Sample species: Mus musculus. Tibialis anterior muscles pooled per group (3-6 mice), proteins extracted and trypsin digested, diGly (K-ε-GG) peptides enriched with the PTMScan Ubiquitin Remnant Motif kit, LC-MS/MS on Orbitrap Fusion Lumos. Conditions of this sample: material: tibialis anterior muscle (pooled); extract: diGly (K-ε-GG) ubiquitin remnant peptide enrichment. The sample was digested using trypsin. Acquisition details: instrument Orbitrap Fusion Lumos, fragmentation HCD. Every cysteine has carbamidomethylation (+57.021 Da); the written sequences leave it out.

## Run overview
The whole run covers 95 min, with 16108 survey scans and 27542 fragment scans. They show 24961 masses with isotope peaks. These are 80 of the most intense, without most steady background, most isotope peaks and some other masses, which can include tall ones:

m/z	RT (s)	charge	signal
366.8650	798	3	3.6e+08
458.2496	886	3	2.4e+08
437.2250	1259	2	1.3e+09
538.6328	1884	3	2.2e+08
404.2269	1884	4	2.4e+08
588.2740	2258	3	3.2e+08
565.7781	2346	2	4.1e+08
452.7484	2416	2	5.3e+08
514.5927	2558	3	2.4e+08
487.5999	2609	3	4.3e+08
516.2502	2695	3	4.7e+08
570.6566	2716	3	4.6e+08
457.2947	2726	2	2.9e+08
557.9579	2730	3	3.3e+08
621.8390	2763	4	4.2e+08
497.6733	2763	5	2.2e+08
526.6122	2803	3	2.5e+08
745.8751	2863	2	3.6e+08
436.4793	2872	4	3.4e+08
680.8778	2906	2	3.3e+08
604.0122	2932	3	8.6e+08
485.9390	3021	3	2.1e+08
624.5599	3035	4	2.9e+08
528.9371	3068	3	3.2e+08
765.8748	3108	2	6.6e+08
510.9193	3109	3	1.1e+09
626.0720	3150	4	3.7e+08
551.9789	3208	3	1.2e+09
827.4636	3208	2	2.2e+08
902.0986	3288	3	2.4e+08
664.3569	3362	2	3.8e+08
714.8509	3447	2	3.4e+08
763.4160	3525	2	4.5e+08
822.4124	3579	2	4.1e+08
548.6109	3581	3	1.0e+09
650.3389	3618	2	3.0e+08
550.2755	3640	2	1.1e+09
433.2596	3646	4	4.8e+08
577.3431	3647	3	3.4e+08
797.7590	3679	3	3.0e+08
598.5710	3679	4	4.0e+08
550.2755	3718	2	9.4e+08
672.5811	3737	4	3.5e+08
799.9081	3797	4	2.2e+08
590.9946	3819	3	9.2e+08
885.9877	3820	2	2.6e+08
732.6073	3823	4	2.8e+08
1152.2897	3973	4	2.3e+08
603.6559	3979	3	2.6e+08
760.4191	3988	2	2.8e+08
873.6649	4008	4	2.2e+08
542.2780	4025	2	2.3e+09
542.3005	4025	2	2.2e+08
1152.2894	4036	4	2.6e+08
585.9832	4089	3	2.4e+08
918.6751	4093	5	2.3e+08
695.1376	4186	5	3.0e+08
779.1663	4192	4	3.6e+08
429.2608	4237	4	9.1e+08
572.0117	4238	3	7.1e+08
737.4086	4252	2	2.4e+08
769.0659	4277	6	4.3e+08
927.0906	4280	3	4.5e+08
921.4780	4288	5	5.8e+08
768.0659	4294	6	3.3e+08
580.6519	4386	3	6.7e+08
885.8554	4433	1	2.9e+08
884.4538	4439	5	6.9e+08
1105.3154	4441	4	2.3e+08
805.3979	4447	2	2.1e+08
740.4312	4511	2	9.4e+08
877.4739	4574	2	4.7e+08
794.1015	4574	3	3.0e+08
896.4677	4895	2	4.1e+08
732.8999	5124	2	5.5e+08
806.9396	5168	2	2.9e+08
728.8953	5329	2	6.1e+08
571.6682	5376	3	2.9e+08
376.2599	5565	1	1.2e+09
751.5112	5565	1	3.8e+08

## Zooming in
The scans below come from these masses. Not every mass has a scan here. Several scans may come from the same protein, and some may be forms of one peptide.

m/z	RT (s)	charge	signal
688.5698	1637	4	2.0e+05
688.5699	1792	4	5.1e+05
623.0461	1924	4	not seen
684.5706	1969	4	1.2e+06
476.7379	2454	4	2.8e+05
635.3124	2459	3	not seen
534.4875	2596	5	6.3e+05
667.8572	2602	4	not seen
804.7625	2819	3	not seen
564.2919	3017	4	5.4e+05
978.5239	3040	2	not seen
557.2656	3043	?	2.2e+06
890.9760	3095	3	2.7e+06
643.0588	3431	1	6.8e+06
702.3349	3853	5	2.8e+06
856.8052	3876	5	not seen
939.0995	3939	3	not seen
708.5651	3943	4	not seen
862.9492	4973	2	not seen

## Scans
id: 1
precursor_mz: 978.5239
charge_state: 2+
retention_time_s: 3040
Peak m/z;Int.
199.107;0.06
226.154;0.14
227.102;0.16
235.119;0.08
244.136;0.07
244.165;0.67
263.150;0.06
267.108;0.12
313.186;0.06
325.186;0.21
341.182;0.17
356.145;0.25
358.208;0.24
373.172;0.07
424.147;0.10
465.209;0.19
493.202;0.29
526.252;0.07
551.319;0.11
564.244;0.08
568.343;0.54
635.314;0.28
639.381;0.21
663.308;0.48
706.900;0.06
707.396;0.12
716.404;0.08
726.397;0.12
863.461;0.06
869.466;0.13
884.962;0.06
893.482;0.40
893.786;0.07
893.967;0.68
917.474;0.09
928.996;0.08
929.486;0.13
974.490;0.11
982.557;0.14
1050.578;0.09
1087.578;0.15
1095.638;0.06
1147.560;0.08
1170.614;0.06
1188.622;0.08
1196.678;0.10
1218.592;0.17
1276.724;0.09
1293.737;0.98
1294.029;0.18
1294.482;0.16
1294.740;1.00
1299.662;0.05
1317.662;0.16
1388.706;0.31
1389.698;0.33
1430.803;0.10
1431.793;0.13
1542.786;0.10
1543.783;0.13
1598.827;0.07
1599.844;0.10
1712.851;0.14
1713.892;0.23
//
Peak identities: 244.165 y2 +PK, 358.208 y3 +N, 568.343 y5 +PL, 639.381 y6 +A, 869.466 y8 +TE, 982.557 y9 +L, 1095.638 y10 +L, 1196.678 y11 +T, 1293.737 y12 +P, 1430.803 y13 +H, 893.482 y16^2 +PEE, 928.996 y17^2 +A, 526.252 b5, 663.308 b6 +H, 974.490 b9 +PTL, 1087.578 b10 +L, 1188.622 b11 +T, 1317.662 b12 +E, 1388.706 b13 +A, 1598.827 b15 +PL, 226.154 y2-18, 341.182 y3-17, 551.319 y5-17, 1276.724 y12-17, 706.900 y13-18^2, 707.396 y13-17^2, 884.962 y16-17^2, 1170.614 b11-18, 1299.662 b12-18, 635.314 a6, 199.107 int PT, 227.102 int PE, 235.119 int HP, 267.108 int EH, 325.186 int PLN, 356.145 int PEE, 465.209 int EHPT, 493.202 int PEEH, 1294.740 y12 iso1
Peptide: VAPEEHPTLLTEAPLNPK
Match confidence: almost certain, 99%
Protein: Actin, alpha skeletal muscle (Acta1, P68134) (or a close relative)

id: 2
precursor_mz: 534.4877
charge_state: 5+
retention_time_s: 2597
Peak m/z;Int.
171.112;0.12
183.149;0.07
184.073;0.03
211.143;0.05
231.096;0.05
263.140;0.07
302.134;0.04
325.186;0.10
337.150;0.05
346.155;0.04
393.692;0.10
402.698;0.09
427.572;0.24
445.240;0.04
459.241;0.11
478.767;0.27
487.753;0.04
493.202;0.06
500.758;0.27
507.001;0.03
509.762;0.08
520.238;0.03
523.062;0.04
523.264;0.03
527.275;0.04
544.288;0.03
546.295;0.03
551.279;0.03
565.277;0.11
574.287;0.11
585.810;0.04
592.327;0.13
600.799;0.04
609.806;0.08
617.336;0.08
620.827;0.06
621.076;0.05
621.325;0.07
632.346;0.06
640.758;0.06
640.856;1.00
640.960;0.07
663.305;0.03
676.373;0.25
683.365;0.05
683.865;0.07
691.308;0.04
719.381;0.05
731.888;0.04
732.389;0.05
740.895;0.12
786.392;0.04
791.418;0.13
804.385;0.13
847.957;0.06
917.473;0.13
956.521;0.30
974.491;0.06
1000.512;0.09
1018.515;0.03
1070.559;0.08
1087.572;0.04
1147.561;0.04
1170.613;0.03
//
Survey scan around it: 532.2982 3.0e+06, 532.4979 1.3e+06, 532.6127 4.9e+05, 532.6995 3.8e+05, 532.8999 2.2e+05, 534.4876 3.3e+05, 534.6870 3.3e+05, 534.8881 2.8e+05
Relative to scan 1, this peptide measures about 712.37 Da heavier. The peaks in common include scan 1's b6, b9 and b10. Moved by the same mass: that scan's y2 to 956.521 (y7 here), y3 to 1070.559 (y8 here).
Peak identities: 546.295 y4, 617.336 y5 +A, 956.521 y7 +PK(+114.04), 478.767 y7^2, 1070.559 y8 +N, 592.327 y9^2 +L, 640.856 y10^2 +P, 427.572 y10^3, 676.373 y11^2 +A, 740.895 y12^2 +E, 791.418 y13^2 +T, 847.957 y14^2 +L, 171.112 b2 +VA, 663.305 b6, 974.491 b9 +PTL, 487.753 b9^2, 1087.572 b10 +L, 544.288 b10^2, 527.275 y8-17^2, 632.346 y10-17^2, 731.888 y12-18^2, 732.389 y12-17^2, 1170.613 b11-18, 585.810 b11-18^2, 183.149 int PL-28, 211.143 int PL, 231.096 int TE, 302.134 int TEA, 325.186 int PLN, 493.202 int PEEH
Peptide: VAPEEHPTLLTEAPLNPK(+114.04)ANREK
Match confidence: almost certain, 99%
Protein: Actin, alpha skeletal muscle (Acta1, P68134) (or a close relative)

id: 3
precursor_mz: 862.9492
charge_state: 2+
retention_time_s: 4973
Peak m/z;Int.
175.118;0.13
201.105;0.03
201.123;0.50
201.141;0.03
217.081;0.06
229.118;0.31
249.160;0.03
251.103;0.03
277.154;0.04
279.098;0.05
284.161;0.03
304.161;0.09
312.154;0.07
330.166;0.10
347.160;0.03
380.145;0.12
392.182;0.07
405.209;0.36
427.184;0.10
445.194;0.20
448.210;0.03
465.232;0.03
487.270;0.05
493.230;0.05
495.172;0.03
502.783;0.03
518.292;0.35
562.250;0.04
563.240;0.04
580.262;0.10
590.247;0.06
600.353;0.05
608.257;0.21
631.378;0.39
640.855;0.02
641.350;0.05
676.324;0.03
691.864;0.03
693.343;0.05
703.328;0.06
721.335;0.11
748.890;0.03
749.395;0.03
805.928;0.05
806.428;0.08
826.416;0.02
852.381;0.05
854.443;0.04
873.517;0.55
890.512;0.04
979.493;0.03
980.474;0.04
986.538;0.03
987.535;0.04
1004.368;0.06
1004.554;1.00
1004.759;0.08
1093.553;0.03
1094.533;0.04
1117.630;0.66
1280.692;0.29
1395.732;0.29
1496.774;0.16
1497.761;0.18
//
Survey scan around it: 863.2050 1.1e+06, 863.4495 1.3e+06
Peak identities: 175.118 y1 +R, 304.161 y2 +E, 405.209 y3 +T, 518.292 y4 +L, 631.378 y5 +I, 873.517 y6 +K(+114.04), 1004.554 y7 +M, 502.783 y7^2, 1117.630 y8 +L, 1280.692 y9 +Y, 640.855 y9^2, 1395.732 y10 +D, 1496.774 y11 +T, 748.890 y11^2, 229.118 b2 +DL, 330.166 b3 +T, 445.194 b4 +D, 608.257 b5 +Y, 721.335 b6 +L, 852.381 b7 +M, 1094.533 b8 +K(+114.04), 986.538 y7-18, 987.535 y7-17, 312.154 b3-18, 427.184 b4-18, 590.247 b5-18, 703.328 b6-18, 201.123 a2, 580.262 a5, 693.343 a6, 854.443 parent-17^2, 217.081 int TD, 249.160 int YL-28, 251.103 int DY-28, 277.154 int YL, 279.098 int DY, 380.145 int TDY, 392.182 int DYL, 487.270 int LMK(+114.04), 493.230 int LTDY, 600.353 int LMK(+114.04)I, 749.395 y11^2 iso1
Peptide: DLTDYLMK(+114.04)ILTER
Match confidence: almost certain, 99%
Protein: Actin, alpha skeletal muscle (Acta1, P68134) (or a close relative)

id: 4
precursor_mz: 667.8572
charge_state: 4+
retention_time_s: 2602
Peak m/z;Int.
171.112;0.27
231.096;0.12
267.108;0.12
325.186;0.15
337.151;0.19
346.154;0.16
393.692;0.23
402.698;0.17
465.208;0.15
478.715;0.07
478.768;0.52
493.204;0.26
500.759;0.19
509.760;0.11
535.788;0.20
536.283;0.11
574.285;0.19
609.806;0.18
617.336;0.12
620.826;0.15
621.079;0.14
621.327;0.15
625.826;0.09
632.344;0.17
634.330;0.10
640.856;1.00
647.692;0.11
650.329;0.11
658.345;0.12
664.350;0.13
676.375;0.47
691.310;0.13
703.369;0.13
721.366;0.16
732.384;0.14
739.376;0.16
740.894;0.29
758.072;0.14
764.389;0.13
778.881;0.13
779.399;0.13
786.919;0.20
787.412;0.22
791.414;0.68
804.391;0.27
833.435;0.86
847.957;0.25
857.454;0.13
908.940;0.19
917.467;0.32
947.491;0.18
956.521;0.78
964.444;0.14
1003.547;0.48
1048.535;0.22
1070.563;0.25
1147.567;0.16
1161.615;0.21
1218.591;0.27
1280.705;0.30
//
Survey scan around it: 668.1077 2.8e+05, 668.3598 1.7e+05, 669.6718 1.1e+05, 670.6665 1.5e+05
The same neutral mass as scan 2, in a different charge state and at about the same time. Recurring here: that scan's y7, y7^2, y8, y10^2, y11^2, y12^2, y13^2 and y14^2.
Peak identities: 617.336 y5, 956.521 y7 +PK(+114.04), 478.768 y7^2, 1070.563 y8 +N, 535.788 y8^2, 1280.705 y10 +PL, 640.856 y10^2, 676.375 y11^2 +A, 740.894 y12^2 +E, 791.414 y13^2 +T, 847.957 y14^2 +L, 1003.547 y17^2 +PTL, 758.072 y19^3 +EH, 833.435 y21^3 +PE, 171.112 b2 +VA, 632.344 y10-17^2, 732.384 y12-17^2, 650.329 b12-18^2, 231.096 int TE, 267.108 int EH, 325.186 int PLN, 465.208 int EHPT, 493.204 int PEEH
Peptide: VAPEEHPTLLTEAPLNPK(+114.04)ANREK
Match confidence: highly likely, 95%
Other candidates: VAPEEHPTLLTEAPLNPKANREK(+114.04) - less likely, 5%
Too few site-determining ions to place the modification firmly.
Protein: Actin, alpha skeletal muscle (Acta1, P68134) (or a close relative)

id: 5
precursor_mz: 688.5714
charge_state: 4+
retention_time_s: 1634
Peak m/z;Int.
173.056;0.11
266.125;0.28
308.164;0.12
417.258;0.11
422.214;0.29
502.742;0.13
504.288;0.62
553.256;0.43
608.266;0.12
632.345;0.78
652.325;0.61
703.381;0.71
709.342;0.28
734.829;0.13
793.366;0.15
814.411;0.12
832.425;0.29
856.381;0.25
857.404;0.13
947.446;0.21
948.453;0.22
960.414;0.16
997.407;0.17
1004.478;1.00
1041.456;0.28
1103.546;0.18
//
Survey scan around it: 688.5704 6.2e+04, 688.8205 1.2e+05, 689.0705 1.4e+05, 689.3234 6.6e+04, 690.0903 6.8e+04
Peak identities: 417.258 y2 +K(+114.04)R, 504.288 y3 +S, 632.345 y4 +Q, 703.381 y5 +A, 832.425 y6 +E, 947.446 y7 +D, 1004.478 y8 +G, 502.742 y8^2, 1103.546 y9 +V, 734.829 y12^2 +DSY, 948.453 y15^2 +GQK(+114.04), 266.125 b2 +HQ, 422.214 b4 +GV, 553.256 b5 +M, 652.325 b6 +V, 709.342 b7 +G, 856.381 b8 +M(+15.99), 1041.456 b10 +GQ, 960.414 b17^2, 308.164 y4-17^2, 814.411 y6-18, 173.056 int GD, 608.266 int K(+114.04)DSY
Peptide: HQGVMVGM(+15.99)GQK(+114.04)DSYVGDEAQSK(+114.04)R
Match confidence: more likely than not, 75%
Other candidates: something else - less likely, 25%
Protein: Actin, alpha skeletal muscle (Acta1, P68134) (or a close relative), if the peptide is right

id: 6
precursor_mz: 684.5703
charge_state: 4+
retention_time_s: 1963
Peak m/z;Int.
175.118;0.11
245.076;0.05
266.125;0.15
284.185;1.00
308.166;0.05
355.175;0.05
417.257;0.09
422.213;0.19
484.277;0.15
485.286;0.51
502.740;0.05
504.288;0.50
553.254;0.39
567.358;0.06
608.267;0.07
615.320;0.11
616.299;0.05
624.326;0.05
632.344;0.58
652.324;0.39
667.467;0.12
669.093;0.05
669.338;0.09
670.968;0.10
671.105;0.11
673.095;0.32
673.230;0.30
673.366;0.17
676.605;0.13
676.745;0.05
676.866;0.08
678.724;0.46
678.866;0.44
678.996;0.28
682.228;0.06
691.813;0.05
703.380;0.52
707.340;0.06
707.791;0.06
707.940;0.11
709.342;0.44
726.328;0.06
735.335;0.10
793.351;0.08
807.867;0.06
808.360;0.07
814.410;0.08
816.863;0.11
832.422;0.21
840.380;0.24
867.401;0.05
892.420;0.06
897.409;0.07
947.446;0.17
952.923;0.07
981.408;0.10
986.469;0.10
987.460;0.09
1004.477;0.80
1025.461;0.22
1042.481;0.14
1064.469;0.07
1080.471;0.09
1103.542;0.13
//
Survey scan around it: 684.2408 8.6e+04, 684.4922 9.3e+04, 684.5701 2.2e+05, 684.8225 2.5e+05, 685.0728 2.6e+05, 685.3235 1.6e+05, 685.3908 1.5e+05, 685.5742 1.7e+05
Peak identities: 175.118 y1 +R, 417.257 y2 +K(+114.04), 504.288 y3 +S, 632.344 y4 +Q, 703.380 y5 +A, 832.422 y6 +E, 947.446 y7 +D, 1004.477 y8 +G, 502.740 y8^2, 1103.542 y9 +V, 1042.481 y17^2, 266.125 b2 +HQ, 422.213 b4 +GV, 553.254 b5 +M, 652.324 b6 +V, 709.342 b7 +G, 355.175 b7^2, 840.380 b8 +M, 897.409 b9 +G, 1025.461 b10 +Q, 691.813 b12^2 +K(+114.04)D, 735.335 b13^2 +S, 816.863 b14^2 +Y, 615.320 y4-17, 308.166 y4-17^2, 814.410 y6-18, 986.469 y8-18, 726.328 b13-18^2, 807.867 b14-18^2, 808.360 b14-17^2, 624.326 a6, 245.076 int DE, 608.267 int K(+114.04)DSY
Peptide: HQGVMVGMGQK(+114.04)DSYVGDEAQSK(+114.04)R
Match confidence: more likely than not, 80%
Other candidates: something else - less likely, 20%
Protein: Actin, alpha skeletal muscle (Acta1, P68134) (or a close relative), if the peptide is right

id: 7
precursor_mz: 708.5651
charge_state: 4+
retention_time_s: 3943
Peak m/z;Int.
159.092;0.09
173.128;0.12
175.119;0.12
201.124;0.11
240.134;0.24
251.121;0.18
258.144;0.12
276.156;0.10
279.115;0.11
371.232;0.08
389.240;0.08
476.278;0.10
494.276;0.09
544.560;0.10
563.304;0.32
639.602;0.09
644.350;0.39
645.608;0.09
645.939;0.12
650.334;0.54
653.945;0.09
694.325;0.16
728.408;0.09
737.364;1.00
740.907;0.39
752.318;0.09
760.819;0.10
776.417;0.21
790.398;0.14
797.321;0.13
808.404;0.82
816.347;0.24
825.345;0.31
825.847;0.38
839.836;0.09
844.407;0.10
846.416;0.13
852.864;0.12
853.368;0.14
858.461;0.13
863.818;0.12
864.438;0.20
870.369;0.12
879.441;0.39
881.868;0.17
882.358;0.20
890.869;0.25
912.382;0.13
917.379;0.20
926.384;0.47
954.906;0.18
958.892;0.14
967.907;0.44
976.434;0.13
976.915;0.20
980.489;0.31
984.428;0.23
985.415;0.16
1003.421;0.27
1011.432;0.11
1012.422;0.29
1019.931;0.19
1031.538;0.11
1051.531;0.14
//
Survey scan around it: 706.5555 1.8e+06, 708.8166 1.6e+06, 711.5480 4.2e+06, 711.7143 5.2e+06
Peak identities: 276.156 y2 +EK, 389.240 y3 +L, 476.278 y4 +S, 563.304 y5 +S, 650.334 y6 +S, 737.364 y7 +S, 808.404 y8 +A, 879.441 y9 +A, 980.489 y10 +T, 1051.531 y11 +A, 870.369 y16^2, 984.428 y18^2 +LD, 1019.931 y19^2 +A, 258.144 b2 +EK, 371.232 b3 +L, 694.325 b5 +CY, 864.438 b7 +VA, 760.819 b12^2, 825.345 b13^2 +E, 890.869 b14^2 +M, 926.384 b15^2 +A, 976.915 b16^2 +T, 1012.422 b17^2 +A, 790.398 y8-18, 1011.432 y19-17^2, 240.134 b2-18, 846.416 b7-18, 752.318 b12-17^2, 816.347 b13-18^2, 881.868 b14-18^2, 882.358 b14-17^2, 917.379 b15-18^2, 967.907 b16-18^2, 1003.421 b17-18^2, 173.128 int SL-28, 201.124 int SL, 825.847 b13^2 iso1
Peptide: EKLCYVALDFENEMATAASSSSLEK plus a calcium ion in place of two protons (+37.947 Da), site not determined
Match confidence: highly likely, 90%
Protein: Actin, alpha skeletal muscle (Acta1, P68134) (or a close relative)

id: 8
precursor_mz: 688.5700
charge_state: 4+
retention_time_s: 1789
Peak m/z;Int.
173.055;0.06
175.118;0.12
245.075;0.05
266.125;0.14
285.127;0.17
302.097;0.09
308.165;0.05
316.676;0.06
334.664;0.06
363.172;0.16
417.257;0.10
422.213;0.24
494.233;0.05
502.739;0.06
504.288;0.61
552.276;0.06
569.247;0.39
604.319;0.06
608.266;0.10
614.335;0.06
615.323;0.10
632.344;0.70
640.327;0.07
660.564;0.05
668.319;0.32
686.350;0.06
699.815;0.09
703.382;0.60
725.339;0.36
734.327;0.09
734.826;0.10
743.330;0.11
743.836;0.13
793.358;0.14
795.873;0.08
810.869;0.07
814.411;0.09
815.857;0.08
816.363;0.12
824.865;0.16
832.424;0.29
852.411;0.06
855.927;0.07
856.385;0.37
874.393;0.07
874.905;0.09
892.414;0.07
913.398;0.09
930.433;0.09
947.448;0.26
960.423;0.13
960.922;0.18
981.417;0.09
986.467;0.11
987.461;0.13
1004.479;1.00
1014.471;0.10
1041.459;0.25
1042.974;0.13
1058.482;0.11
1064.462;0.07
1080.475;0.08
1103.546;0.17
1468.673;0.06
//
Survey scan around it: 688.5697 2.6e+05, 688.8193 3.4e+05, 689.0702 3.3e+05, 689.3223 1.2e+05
Peak identities: 175.118 y1 +R, 417.257 y2 +K(+114.04), 504.288 y3 +S, 632.344 y4 +Q, 316.676 y4^2, 703.382 y5 +A, 832.424 y6 +E, 947.448 y7 +D, 1004.479 y8 +G, 502.739 y8^2, 1103.546 y9 +V, 552.276 y9^2, 1468.673 y12 +DSY, 734.826 y12^2, 266.125 b2 +HQ, 422.213 b4 +GV, 569.247 b5 +M(+15.99), 285.127 b5^2, 668.319 b6 +V, 334.664 b6^2, 725.339 b7 +G, 363.172 b7^2, 856.385 b8 +M, 913.398 b9 +G, 1041.459 b10 +Q, 699.815 b12^2 +K(+114.04)D, 743.330 b13^2 +S, 824.865 b14^2 +Y, 874.393 b15^2 +V, 960.423 b17^2 +GD, 614.335 y4-18, 615.323 y4-17, 308.165 y4-17^2, 686.350 y5-17, 814.411 y6-18, 930.433 y7-17, 986.467 y8-18, 987.461 y8-17, 494.233 y8-17^2, 604.319 b6-64, 734.327 b13-18^2, 815.857 b14-18^2, 816.363 b14-17^2, 173.055 int GD, 245.075 int DE, 302.097 int GDE, 608.266 int K(+114.04)DSY, 743.836 b13^2 iso1, 960.922 b17^2 iso1
Peptide: HQGVM(+15.99)VGMGQK(+114.04)DSYVGDEAQSK(+114.04)R
Match confidence: more likely than not, 80%
Other candidates: something else - less likely, 20%
Protein: Actin, alpha skeletal muscle (Acta1, P68134) (or a close relative), if the peptide is right

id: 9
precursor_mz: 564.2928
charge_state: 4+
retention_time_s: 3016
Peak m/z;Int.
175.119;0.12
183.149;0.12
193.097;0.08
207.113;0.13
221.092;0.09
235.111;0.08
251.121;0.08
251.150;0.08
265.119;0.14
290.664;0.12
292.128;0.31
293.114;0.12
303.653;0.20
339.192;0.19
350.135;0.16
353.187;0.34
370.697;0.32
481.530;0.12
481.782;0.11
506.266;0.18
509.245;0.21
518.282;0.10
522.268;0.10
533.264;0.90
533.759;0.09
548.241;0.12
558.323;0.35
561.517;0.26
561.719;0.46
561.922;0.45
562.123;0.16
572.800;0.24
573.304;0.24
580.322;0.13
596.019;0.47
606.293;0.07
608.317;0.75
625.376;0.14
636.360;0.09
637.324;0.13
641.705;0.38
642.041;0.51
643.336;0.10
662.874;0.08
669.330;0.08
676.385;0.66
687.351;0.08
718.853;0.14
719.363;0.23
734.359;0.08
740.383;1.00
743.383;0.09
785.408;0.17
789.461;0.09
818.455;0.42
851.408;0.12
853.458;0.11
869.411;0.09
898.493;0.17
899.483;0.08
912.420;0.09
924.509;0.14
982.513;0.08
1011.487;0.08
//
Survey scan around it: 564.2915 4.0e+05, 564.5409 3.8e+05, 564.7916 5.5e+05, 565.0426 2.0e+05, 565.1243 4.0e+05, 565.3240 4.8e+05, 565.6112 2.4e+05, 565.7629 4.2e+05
Peak identities: 175.119 y1 +R, 506.266 y4 +AIM(+15.99), 643.336 y5 +H, 740.383 y6 +P, 370.697 y6^2, 853.458 y7 +L, 924.509 y8 +A, 572.800 y10^2 +GY, 637.324 y11^2 +E, 718.853 y12^2 +Y, 509.245 b5, 608.317 b6 +V, 353.187 b7^2 +P, 818.455 b8 +I, 676.385 y6-64, 687.351 b7-18, 580.322 a6, 292.128 int GYA, 350.135 int YEG, 573.304 y10^2 iso1
Peptide: GVTHNVPIYEGYALPHAIM(+15.99)R
Match confidence: almost certain, 98%
Protein: Actin, alpha skeletal muscle (Acta1, P68134) (or a close relative)

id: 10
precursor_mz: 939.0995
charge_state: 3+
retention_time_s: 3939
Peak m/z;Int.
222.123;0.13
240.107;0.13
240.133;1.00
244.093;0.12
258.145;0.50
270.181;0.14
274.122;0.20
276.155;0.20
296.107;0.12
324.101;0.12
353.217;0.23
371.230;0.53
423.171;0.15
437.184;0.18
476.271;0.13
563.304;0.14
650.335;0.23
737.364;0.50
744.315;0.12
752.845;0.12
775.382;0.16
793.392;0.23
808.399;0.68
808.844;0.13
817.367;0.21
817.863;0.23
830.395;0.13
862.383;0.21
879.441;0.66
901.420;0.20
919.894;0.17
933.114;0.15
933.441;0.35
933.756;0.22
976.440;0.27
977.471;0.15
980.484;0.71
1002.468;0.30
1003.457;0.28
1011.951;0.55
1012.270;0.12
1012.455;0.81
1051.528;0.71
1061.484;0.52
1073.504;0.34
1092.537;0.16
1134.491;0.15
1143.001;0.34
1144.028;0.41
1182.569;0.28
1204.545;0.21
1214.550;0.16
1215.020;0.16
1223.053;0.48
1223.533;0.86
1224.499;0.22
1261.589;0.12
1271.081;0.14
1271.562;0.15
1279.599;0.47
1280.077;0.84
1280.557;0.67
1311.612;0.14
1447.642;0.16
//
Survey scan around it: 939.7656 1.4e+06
Peak identities: -
Peptide: unidentified

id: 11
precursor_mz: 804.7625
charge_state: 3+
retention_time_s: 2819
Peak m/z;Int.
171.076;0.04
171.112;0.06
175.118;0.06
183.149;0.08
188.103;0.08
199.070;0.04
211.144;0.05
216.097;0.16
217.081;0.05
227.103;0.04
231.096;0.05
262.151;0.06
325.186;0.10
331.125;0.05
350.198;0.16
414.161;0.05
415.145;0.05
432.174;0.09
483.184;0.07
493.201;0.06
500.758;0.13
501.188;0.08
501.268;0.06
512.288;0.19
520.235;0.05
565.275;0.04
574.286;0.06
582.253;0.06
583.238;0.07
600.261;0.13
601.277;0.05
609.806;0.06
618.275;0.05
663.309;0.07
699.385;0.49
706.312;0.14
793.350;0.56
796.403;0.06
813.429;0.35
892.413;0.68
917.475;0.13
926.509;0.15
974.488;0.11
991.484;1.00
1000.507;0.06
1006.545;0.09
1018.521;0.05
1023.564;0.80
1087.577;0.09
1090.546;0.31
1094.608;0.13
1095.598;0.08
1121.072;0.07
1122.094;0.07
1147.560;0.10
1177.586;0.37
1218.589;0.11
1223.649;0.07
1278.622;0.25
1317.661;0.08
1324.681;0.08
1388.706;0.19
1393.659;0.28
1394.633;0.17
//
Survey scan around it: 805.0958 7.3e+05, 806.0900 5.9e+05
Peak identities: 175.118 y1 +R, 699.385 y5, 350.198 y5^2, 813.429 y6 +N, 926.509 y7 +L, 1023.564 y8 +P, 512.288 y8^2, 1094.608 y9 +A, 1223.649 y10 +E, 1324.681 y11 +T, 1121.072 y19^2, 171.112 b2 +VA, 663.309 b6, 974.488 b9 +PTL, 1087.577 b10 +L, 1317.661 b12 +TE, 1388.706 b13 +A, 796.403 y6-17, 1006.545 y8-17, 325.186 int PLN, 493.201 int PEEH
Peptide: VAPEEHPTLLTEAPLNPK(+114.04)ANR isolated at M+1
Match confidence: almost certain, 99%
Protein: Actin, alpha skeletal muscle (Acta1, P68134) (or a close relative)

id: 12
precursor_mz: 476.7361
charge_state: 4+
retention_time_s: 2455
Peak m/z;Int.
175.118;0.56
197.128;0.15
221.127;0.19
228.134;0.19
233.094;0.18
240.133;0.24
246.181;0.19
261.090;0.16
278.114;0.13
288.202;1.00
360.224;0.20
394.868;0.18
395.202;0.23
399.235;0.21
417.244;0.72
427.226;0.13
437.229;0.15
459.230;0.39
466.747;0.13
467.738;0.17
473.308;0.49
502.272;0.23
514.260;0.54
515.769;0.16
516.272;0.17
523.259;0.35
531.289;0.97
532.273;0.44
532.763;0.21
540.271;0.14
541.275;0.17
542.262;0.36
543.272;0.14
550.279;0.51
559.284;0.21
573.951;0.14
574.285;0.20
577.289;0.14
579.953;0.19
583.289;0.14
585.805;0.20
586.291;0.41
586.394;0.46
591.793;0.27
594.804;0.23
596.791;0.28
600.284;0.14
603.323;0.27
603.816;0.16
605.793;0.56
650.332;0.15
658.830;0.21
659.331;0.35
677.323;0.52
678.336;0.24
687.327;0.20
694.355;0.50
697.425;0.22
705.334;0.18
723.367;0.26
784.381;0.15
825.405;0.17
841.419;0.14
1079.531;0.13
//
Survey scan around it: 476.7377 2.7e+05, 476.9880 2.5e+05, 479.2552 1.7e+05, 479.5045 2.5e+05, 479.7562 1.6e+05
Peak identities: 175.118 y1 +R, 288.202 y2 +L, 417.244 y3 +E, 531.289 y4 +N, 694.355 y5 +Y, 841.419 y6 +F, 1079.531 y8 +HT, 540.271 y8^2, 261.090 b2 +ME, 502.272 b4 +KI, 825.405 b6 +WH, 605.793 b9^2 +HTF, 687.327 b10^2 +Y, 399.235 y3-18, 514.260 y4-17, 677.323 y5-17, 600.284 y9-17^2, 523.259 b8-18^2, 596.791 b9-18^2, 233.094 a2, 278.114 int YN, 437.229 int IWH, 574.285 int IWHH
Peptide: MEKIWHHTFYNELR
Match confidence: almost certain, 99%
Protein: Actin, alpha skeletal muscle (Acta1, P68134) (or a close relative)

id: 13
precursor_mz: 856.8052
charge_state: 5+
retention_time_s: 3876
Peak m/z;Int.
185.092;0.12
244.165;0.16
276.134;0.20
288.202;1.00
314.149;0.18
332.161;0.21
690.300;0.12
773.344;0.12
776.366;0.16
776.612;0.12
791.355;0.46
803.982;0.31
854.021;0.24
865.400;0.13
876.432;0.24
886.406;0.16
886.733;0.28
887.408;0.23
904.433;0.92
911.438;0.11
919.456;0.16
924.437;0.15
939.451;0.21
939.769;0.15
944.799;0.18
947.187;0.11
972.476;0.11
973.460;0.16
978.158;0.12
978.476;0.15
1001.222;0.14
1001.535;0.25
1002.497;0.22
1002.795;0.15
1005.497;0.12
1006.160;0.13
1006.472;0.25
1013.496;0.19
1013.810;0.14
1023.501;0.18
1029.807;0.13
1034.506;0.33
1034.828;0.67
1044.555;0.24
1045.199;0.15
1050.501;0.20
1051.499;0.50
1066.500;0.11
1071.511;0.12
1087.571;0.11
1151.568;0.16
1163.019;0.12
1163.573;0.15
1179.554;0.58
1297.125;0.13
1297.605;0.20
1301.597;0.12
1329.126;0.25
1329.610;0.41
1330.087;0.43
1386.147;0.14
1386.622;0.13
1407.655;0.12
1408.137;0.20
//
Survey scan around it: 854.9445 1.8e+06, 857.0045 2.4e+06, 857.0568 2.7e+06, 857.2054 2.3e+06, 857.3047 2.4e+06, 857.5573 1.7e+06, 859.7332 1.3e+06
Peak identities: 288.202 y2 +IR, 919.456 y7, 1050.501 y8 +M, 1163.573 y9 +I, 865.400 y14^2, 1329.126 y23^2, 886.406 y23^3, 690.300 b5, 791.355 b6 +T, 904.433 b7 +L, 1051.499 b8 +F, 1179.554 b9 +Q, 773.344 b6-18, 887.408 b7-17, 876.432 a7, 1023.501 a8, 1151.568 a9, 314.149 int PSF-18, 332.161 int PSF, 886.733 y23^3 iso1
Peptide: FRCPETLFQPSFIGM(+15.99)ESAGIHETTYNSIMKCDIDIR
Match confidence: more likely than not, 70%
Other candidates: FRCPETLFQPSFIGMESAGIHETTYNSIM(+15.99)KCDIDIR - less likely, 20%
Too few site-determining ions to place the modification firmly.
Protein: Actin, alpha skeletal muscle (Acta1, P68134) (or a close relative)

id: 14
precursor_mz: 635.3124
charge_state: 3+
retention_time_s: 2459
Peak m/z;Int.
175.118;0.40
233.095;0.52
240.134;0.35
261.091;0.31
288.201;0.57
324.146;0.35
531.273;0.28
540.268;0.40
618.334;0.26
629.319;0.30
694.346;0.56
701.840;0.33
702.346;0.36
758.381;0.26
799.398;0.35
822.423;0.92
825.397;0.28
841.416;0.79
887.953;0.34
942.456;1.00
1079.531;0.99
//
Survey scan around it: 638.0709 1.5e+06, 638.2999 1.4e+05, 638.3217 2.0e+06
Same neutral mass as scan 12, at another charge and at about the same time. The peaks in common include that scan's b2, b6, y1, y2, y5, y6, y8 and y8^2.
Peak identities: 175.118 y1 +R, 288.201 y2 +L, 694.346 y5 +YNE, 841.416 y6 +F, 942.456 y7 +T, 1079.531 y8 +H, 540.268 y8^2, 701.840 y10^2 +WH, 758.381 y11^2 +I, 822.423 y12^2 +K, 261.091 b2 +ME, 825.397 b6, 233.095 a2, 629.319 parent-18^3, 324.146 int WH, 702.346 y10^2 iso1
Peptide: MEKIWHHTFYNELR
Match confidence: almost certain, 99%
Protein: Actin, alpha skeletal muscle (Acta1, P68134) (or a close relative)

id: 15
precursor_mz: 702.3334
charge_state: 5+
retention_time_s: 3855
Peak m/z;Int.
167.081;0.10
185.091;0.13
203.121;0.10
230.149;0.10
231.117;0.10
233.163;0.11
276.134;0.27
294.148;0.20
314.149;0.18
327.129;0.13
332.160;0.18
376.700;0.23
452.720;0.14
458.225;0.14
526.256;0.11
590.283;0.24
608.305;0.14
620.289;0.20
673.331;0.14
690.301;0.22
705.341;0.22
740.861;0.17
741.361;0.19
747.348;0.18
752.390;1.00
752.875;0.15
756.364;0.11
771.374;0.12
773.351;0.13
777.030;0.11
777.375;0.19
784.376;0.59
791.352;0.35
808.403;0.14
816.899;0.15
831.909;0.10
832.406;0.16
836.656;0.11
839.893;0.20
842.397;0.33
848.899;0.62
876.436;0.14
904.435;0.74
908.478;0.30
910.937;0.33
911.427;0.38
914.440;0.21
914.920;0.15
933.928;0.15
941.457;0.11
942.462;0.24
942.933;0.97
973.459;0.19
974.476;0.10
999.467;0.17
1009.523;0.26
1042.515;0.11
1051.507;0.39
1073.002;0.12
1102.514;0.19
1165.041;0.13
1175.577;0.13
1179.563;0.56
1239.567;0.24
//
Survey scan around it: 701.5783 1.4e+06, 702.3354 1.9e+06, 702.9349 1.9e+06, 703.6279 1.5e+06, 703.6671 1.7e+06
Peak identities: 294.148 y2 +M(+15.99)K, 608.305 y5 +NSI, 771.374 y6 +Y, 973.459 y8 +TT, 1102.514 y9 +E, 1239.567 y10 +H, 620.289 y10^2, 705.341 y12^2 +GI, 740.861 y13^2 +A, 784.376 y14^2 +S, 848.899 y15^2 +E, 942.933 y17^2 +GM, 999.467 y18^2 +I, 1073.002 y19^2 +F, 1165.041 y21^2 +PS, 777.030 y21^3, 690.301 b5, 791.352 b6 +T, 904.435 b7 +L, 452.720 b7^2, 1051.507 b8 +F, 526.256 b8^2, 1179.563 b9 +Q, 590.283 b9^2, 230.149 y2-64, 1175.577 y10-64, 816.899 y15-64^2, 839.893 y15-18^2, 933.928 y17-18^2, 773.351 b6-18, 673.331 b11-18^2, 747.348 b12-17^2, 831.909 b14-18^2, 832.406 b14-17^2, 876.436 a7, 167.081 int PS-18, 185.091 int PS, 276.134 int FQ, 314.149 int PSF-18, 332.160 int PSF, 741.361 y13^2 iso1
Peptide: FRCPETLFQPSFIGMESAGIHETTYNSIM(+15.99)K
Match confidence: almost certain, 99%
Protein: Actin, alpha skeletal muscle (Acta1, P68134) (or a close relative)

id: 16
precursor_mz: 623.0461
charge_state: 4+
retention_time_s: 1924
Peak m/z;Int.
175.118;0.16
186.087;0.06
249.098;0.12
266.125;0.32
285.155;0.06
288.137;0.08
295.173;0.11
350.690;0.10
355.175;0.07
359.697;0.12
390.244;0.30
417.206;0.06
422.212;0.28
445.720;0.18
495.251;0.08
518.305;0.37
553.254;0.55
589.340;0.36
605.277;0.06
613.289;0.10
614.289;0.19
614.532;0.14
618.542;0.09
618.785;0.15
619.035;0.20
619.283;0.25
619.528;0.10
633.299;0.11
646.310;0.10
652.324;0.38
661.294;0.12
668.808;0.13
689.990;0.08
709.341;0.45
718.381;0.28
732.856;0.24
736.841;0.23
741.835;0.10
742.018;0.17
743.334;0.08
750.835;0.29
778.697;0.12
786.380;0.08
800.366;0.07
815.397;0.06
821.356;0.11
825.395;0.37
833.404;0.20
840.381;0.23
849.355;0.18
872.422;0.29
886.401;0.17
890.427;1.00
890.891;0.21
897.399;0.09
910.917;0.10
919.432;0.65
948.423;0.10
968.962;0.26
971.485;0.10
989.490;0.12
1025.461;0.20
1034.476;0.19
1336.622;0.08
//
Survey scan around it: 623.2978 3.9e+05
Peak identities: 175.118 y1 +R, 390.244 y3 +SK, 518.305 y4 +Q, 589.340 y5 +A, 295.173 y5^2, 718.381 y6 +E, 359.697 y6^2, 833.404 y7 +D, 417.206 y7^2, 890.427 y8 +G, 445.720 y8^2, 989.490 y9 +V, 495.251 y9^2, 1336.622 y12 +D(-18.01)SY, 668.808 y12^2, 732.856 y13^2 +K, 825.395 y15^2 +GQ, 919.432 y17^2 +GM, 613.289 y17^3, 968.962 y18^2 +V, 646.310 y18^3, 1034.476 y19^2 +M, 689.990 y19^3, 742.018 y21^3 +GV, 266.125 b2 +HQ, 422.212 b4 +GV, 553.254 b5 +M, 652.324 b6 +V, 709.341 b7 +G, 355.175 b7^2, 840.381 b8 +M, 897.399 b9 +G, 1025.461 b10 +Q, 750.835 b14^2, 800.366 b15^2 +V, 886.401 b17^2 +GD, 350.690 y6-18^2, 815.397 y7-18, 872.422 y8-18, 971.485 y9-18, 910.917 y17-17^2, 249.098 b2-17, 741.835 b14-18^2, 618.542 parent-18^4, 618.785 parent-17^4, 186.087 int QG, 285.155 int QGV, 288.137 int GVM, 619.035 parent-17^4 iso1, 619.283 parent-17^4 iso2, 619.528 parent-17^4 iso3
Peptide: HQGVMVGMGQKD(-18.01)SYVGDEAQSKR
Match confidence: about even, 55%
Other candidates: HQGVMVGMGQKDS(-18.01)YVGDEAQSKR - less likely, 30%
Too few site-determining ions to place the modification firmly.
Protein: Actin, alpha skeletal muscle (Acta1, P68134) (or a close relative)

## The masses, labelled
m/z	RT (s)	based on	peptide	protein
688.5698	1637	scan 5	HQGVMVGM(+15.99)GQK(+114.04)DSYVGDEAQSK(+114.04)R (uncertain)	Acta1 (or a close relative), if the peptide is right
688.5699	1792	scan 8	HQGVM(+15.99)VGMGQK(+114.04)DSYVGDEAQSK(+114.04)R (uncertain)	Acta1 (or a close relative), if the peptide is right
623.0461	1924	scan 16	HQGVMVGMGQKD(-18.01)SYVGDEAQSKR (site uncertain)	Acta1 (or a close relative)
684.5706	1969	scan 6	HQGVMVGMGQK(+114.04)DSYVGDEAQSK(+114.04)R (uncertain)	Acta1 (or a close relative), if the peptide is right
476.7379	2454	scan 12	MEKIWHHTFYNELR	Acta1 (or a close relative)
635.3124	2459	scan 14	MEKIWHHTFYNELR	Acta1 (or a close relative)
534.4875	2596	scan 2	VAPEEHPTLLTEAPLNPK(+114.04)ANREK	Acta1 (or a close relative)
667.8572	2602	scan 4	VAPEEHPTLLTEAPLNPK(+114.04)ANREK (site uncertain)	Acta1 (or a close relative)
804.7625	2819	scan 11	VAPEEHPTLLTEAPLNPK(+114.04)ANR isolated at M+1	Acta1 (or a close relative)
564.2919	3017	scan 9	GVTHNVPIYEGYALPHAIM(+15.99)R	Acta1 (or a close relative)
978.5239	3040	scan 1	VAPEEHPTLLTEAPLNPK	Acta1 (or a close relative)
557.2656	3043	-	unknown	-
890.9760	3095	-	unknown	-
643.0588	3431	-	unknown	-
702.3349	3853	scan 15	FRCPETLFQPSFIGMESAGIHETTYNSIM(+15.99)K	Acta1 (or a close relative)
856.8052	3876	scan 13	FRCPETLFQPSFIGM(+15.99)ESAGIHETTYNSIMKCDIDIR (site uncertain)	Acta1 (or a close relative)
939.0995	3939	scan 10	unknown	-
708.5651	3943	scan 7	EKLCYVALDFENEMATAASSSSLEK, carrying a calcium ion in place of two protons (+37.947 Da) at an undetermined site	Acta1 (or a close relative)
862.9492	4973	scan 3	DLTDYLMK(+114.04)ILTER	Acta1 (or a close relative)

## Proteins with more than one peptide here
- Scans 1, 2, 3, 4, 7, 9, 11, 12, 13, 14, 15 and 16: 10 peptides of Actin, alpha skeletal muscle (Acta1, P68134). These scans cover residues 42-64, 84-120, 160-179, 186-198, 216-240 and 257-292 of its 377 residues. Each could also come from a close relative. Scans 5, 6 and 8 may belong here too.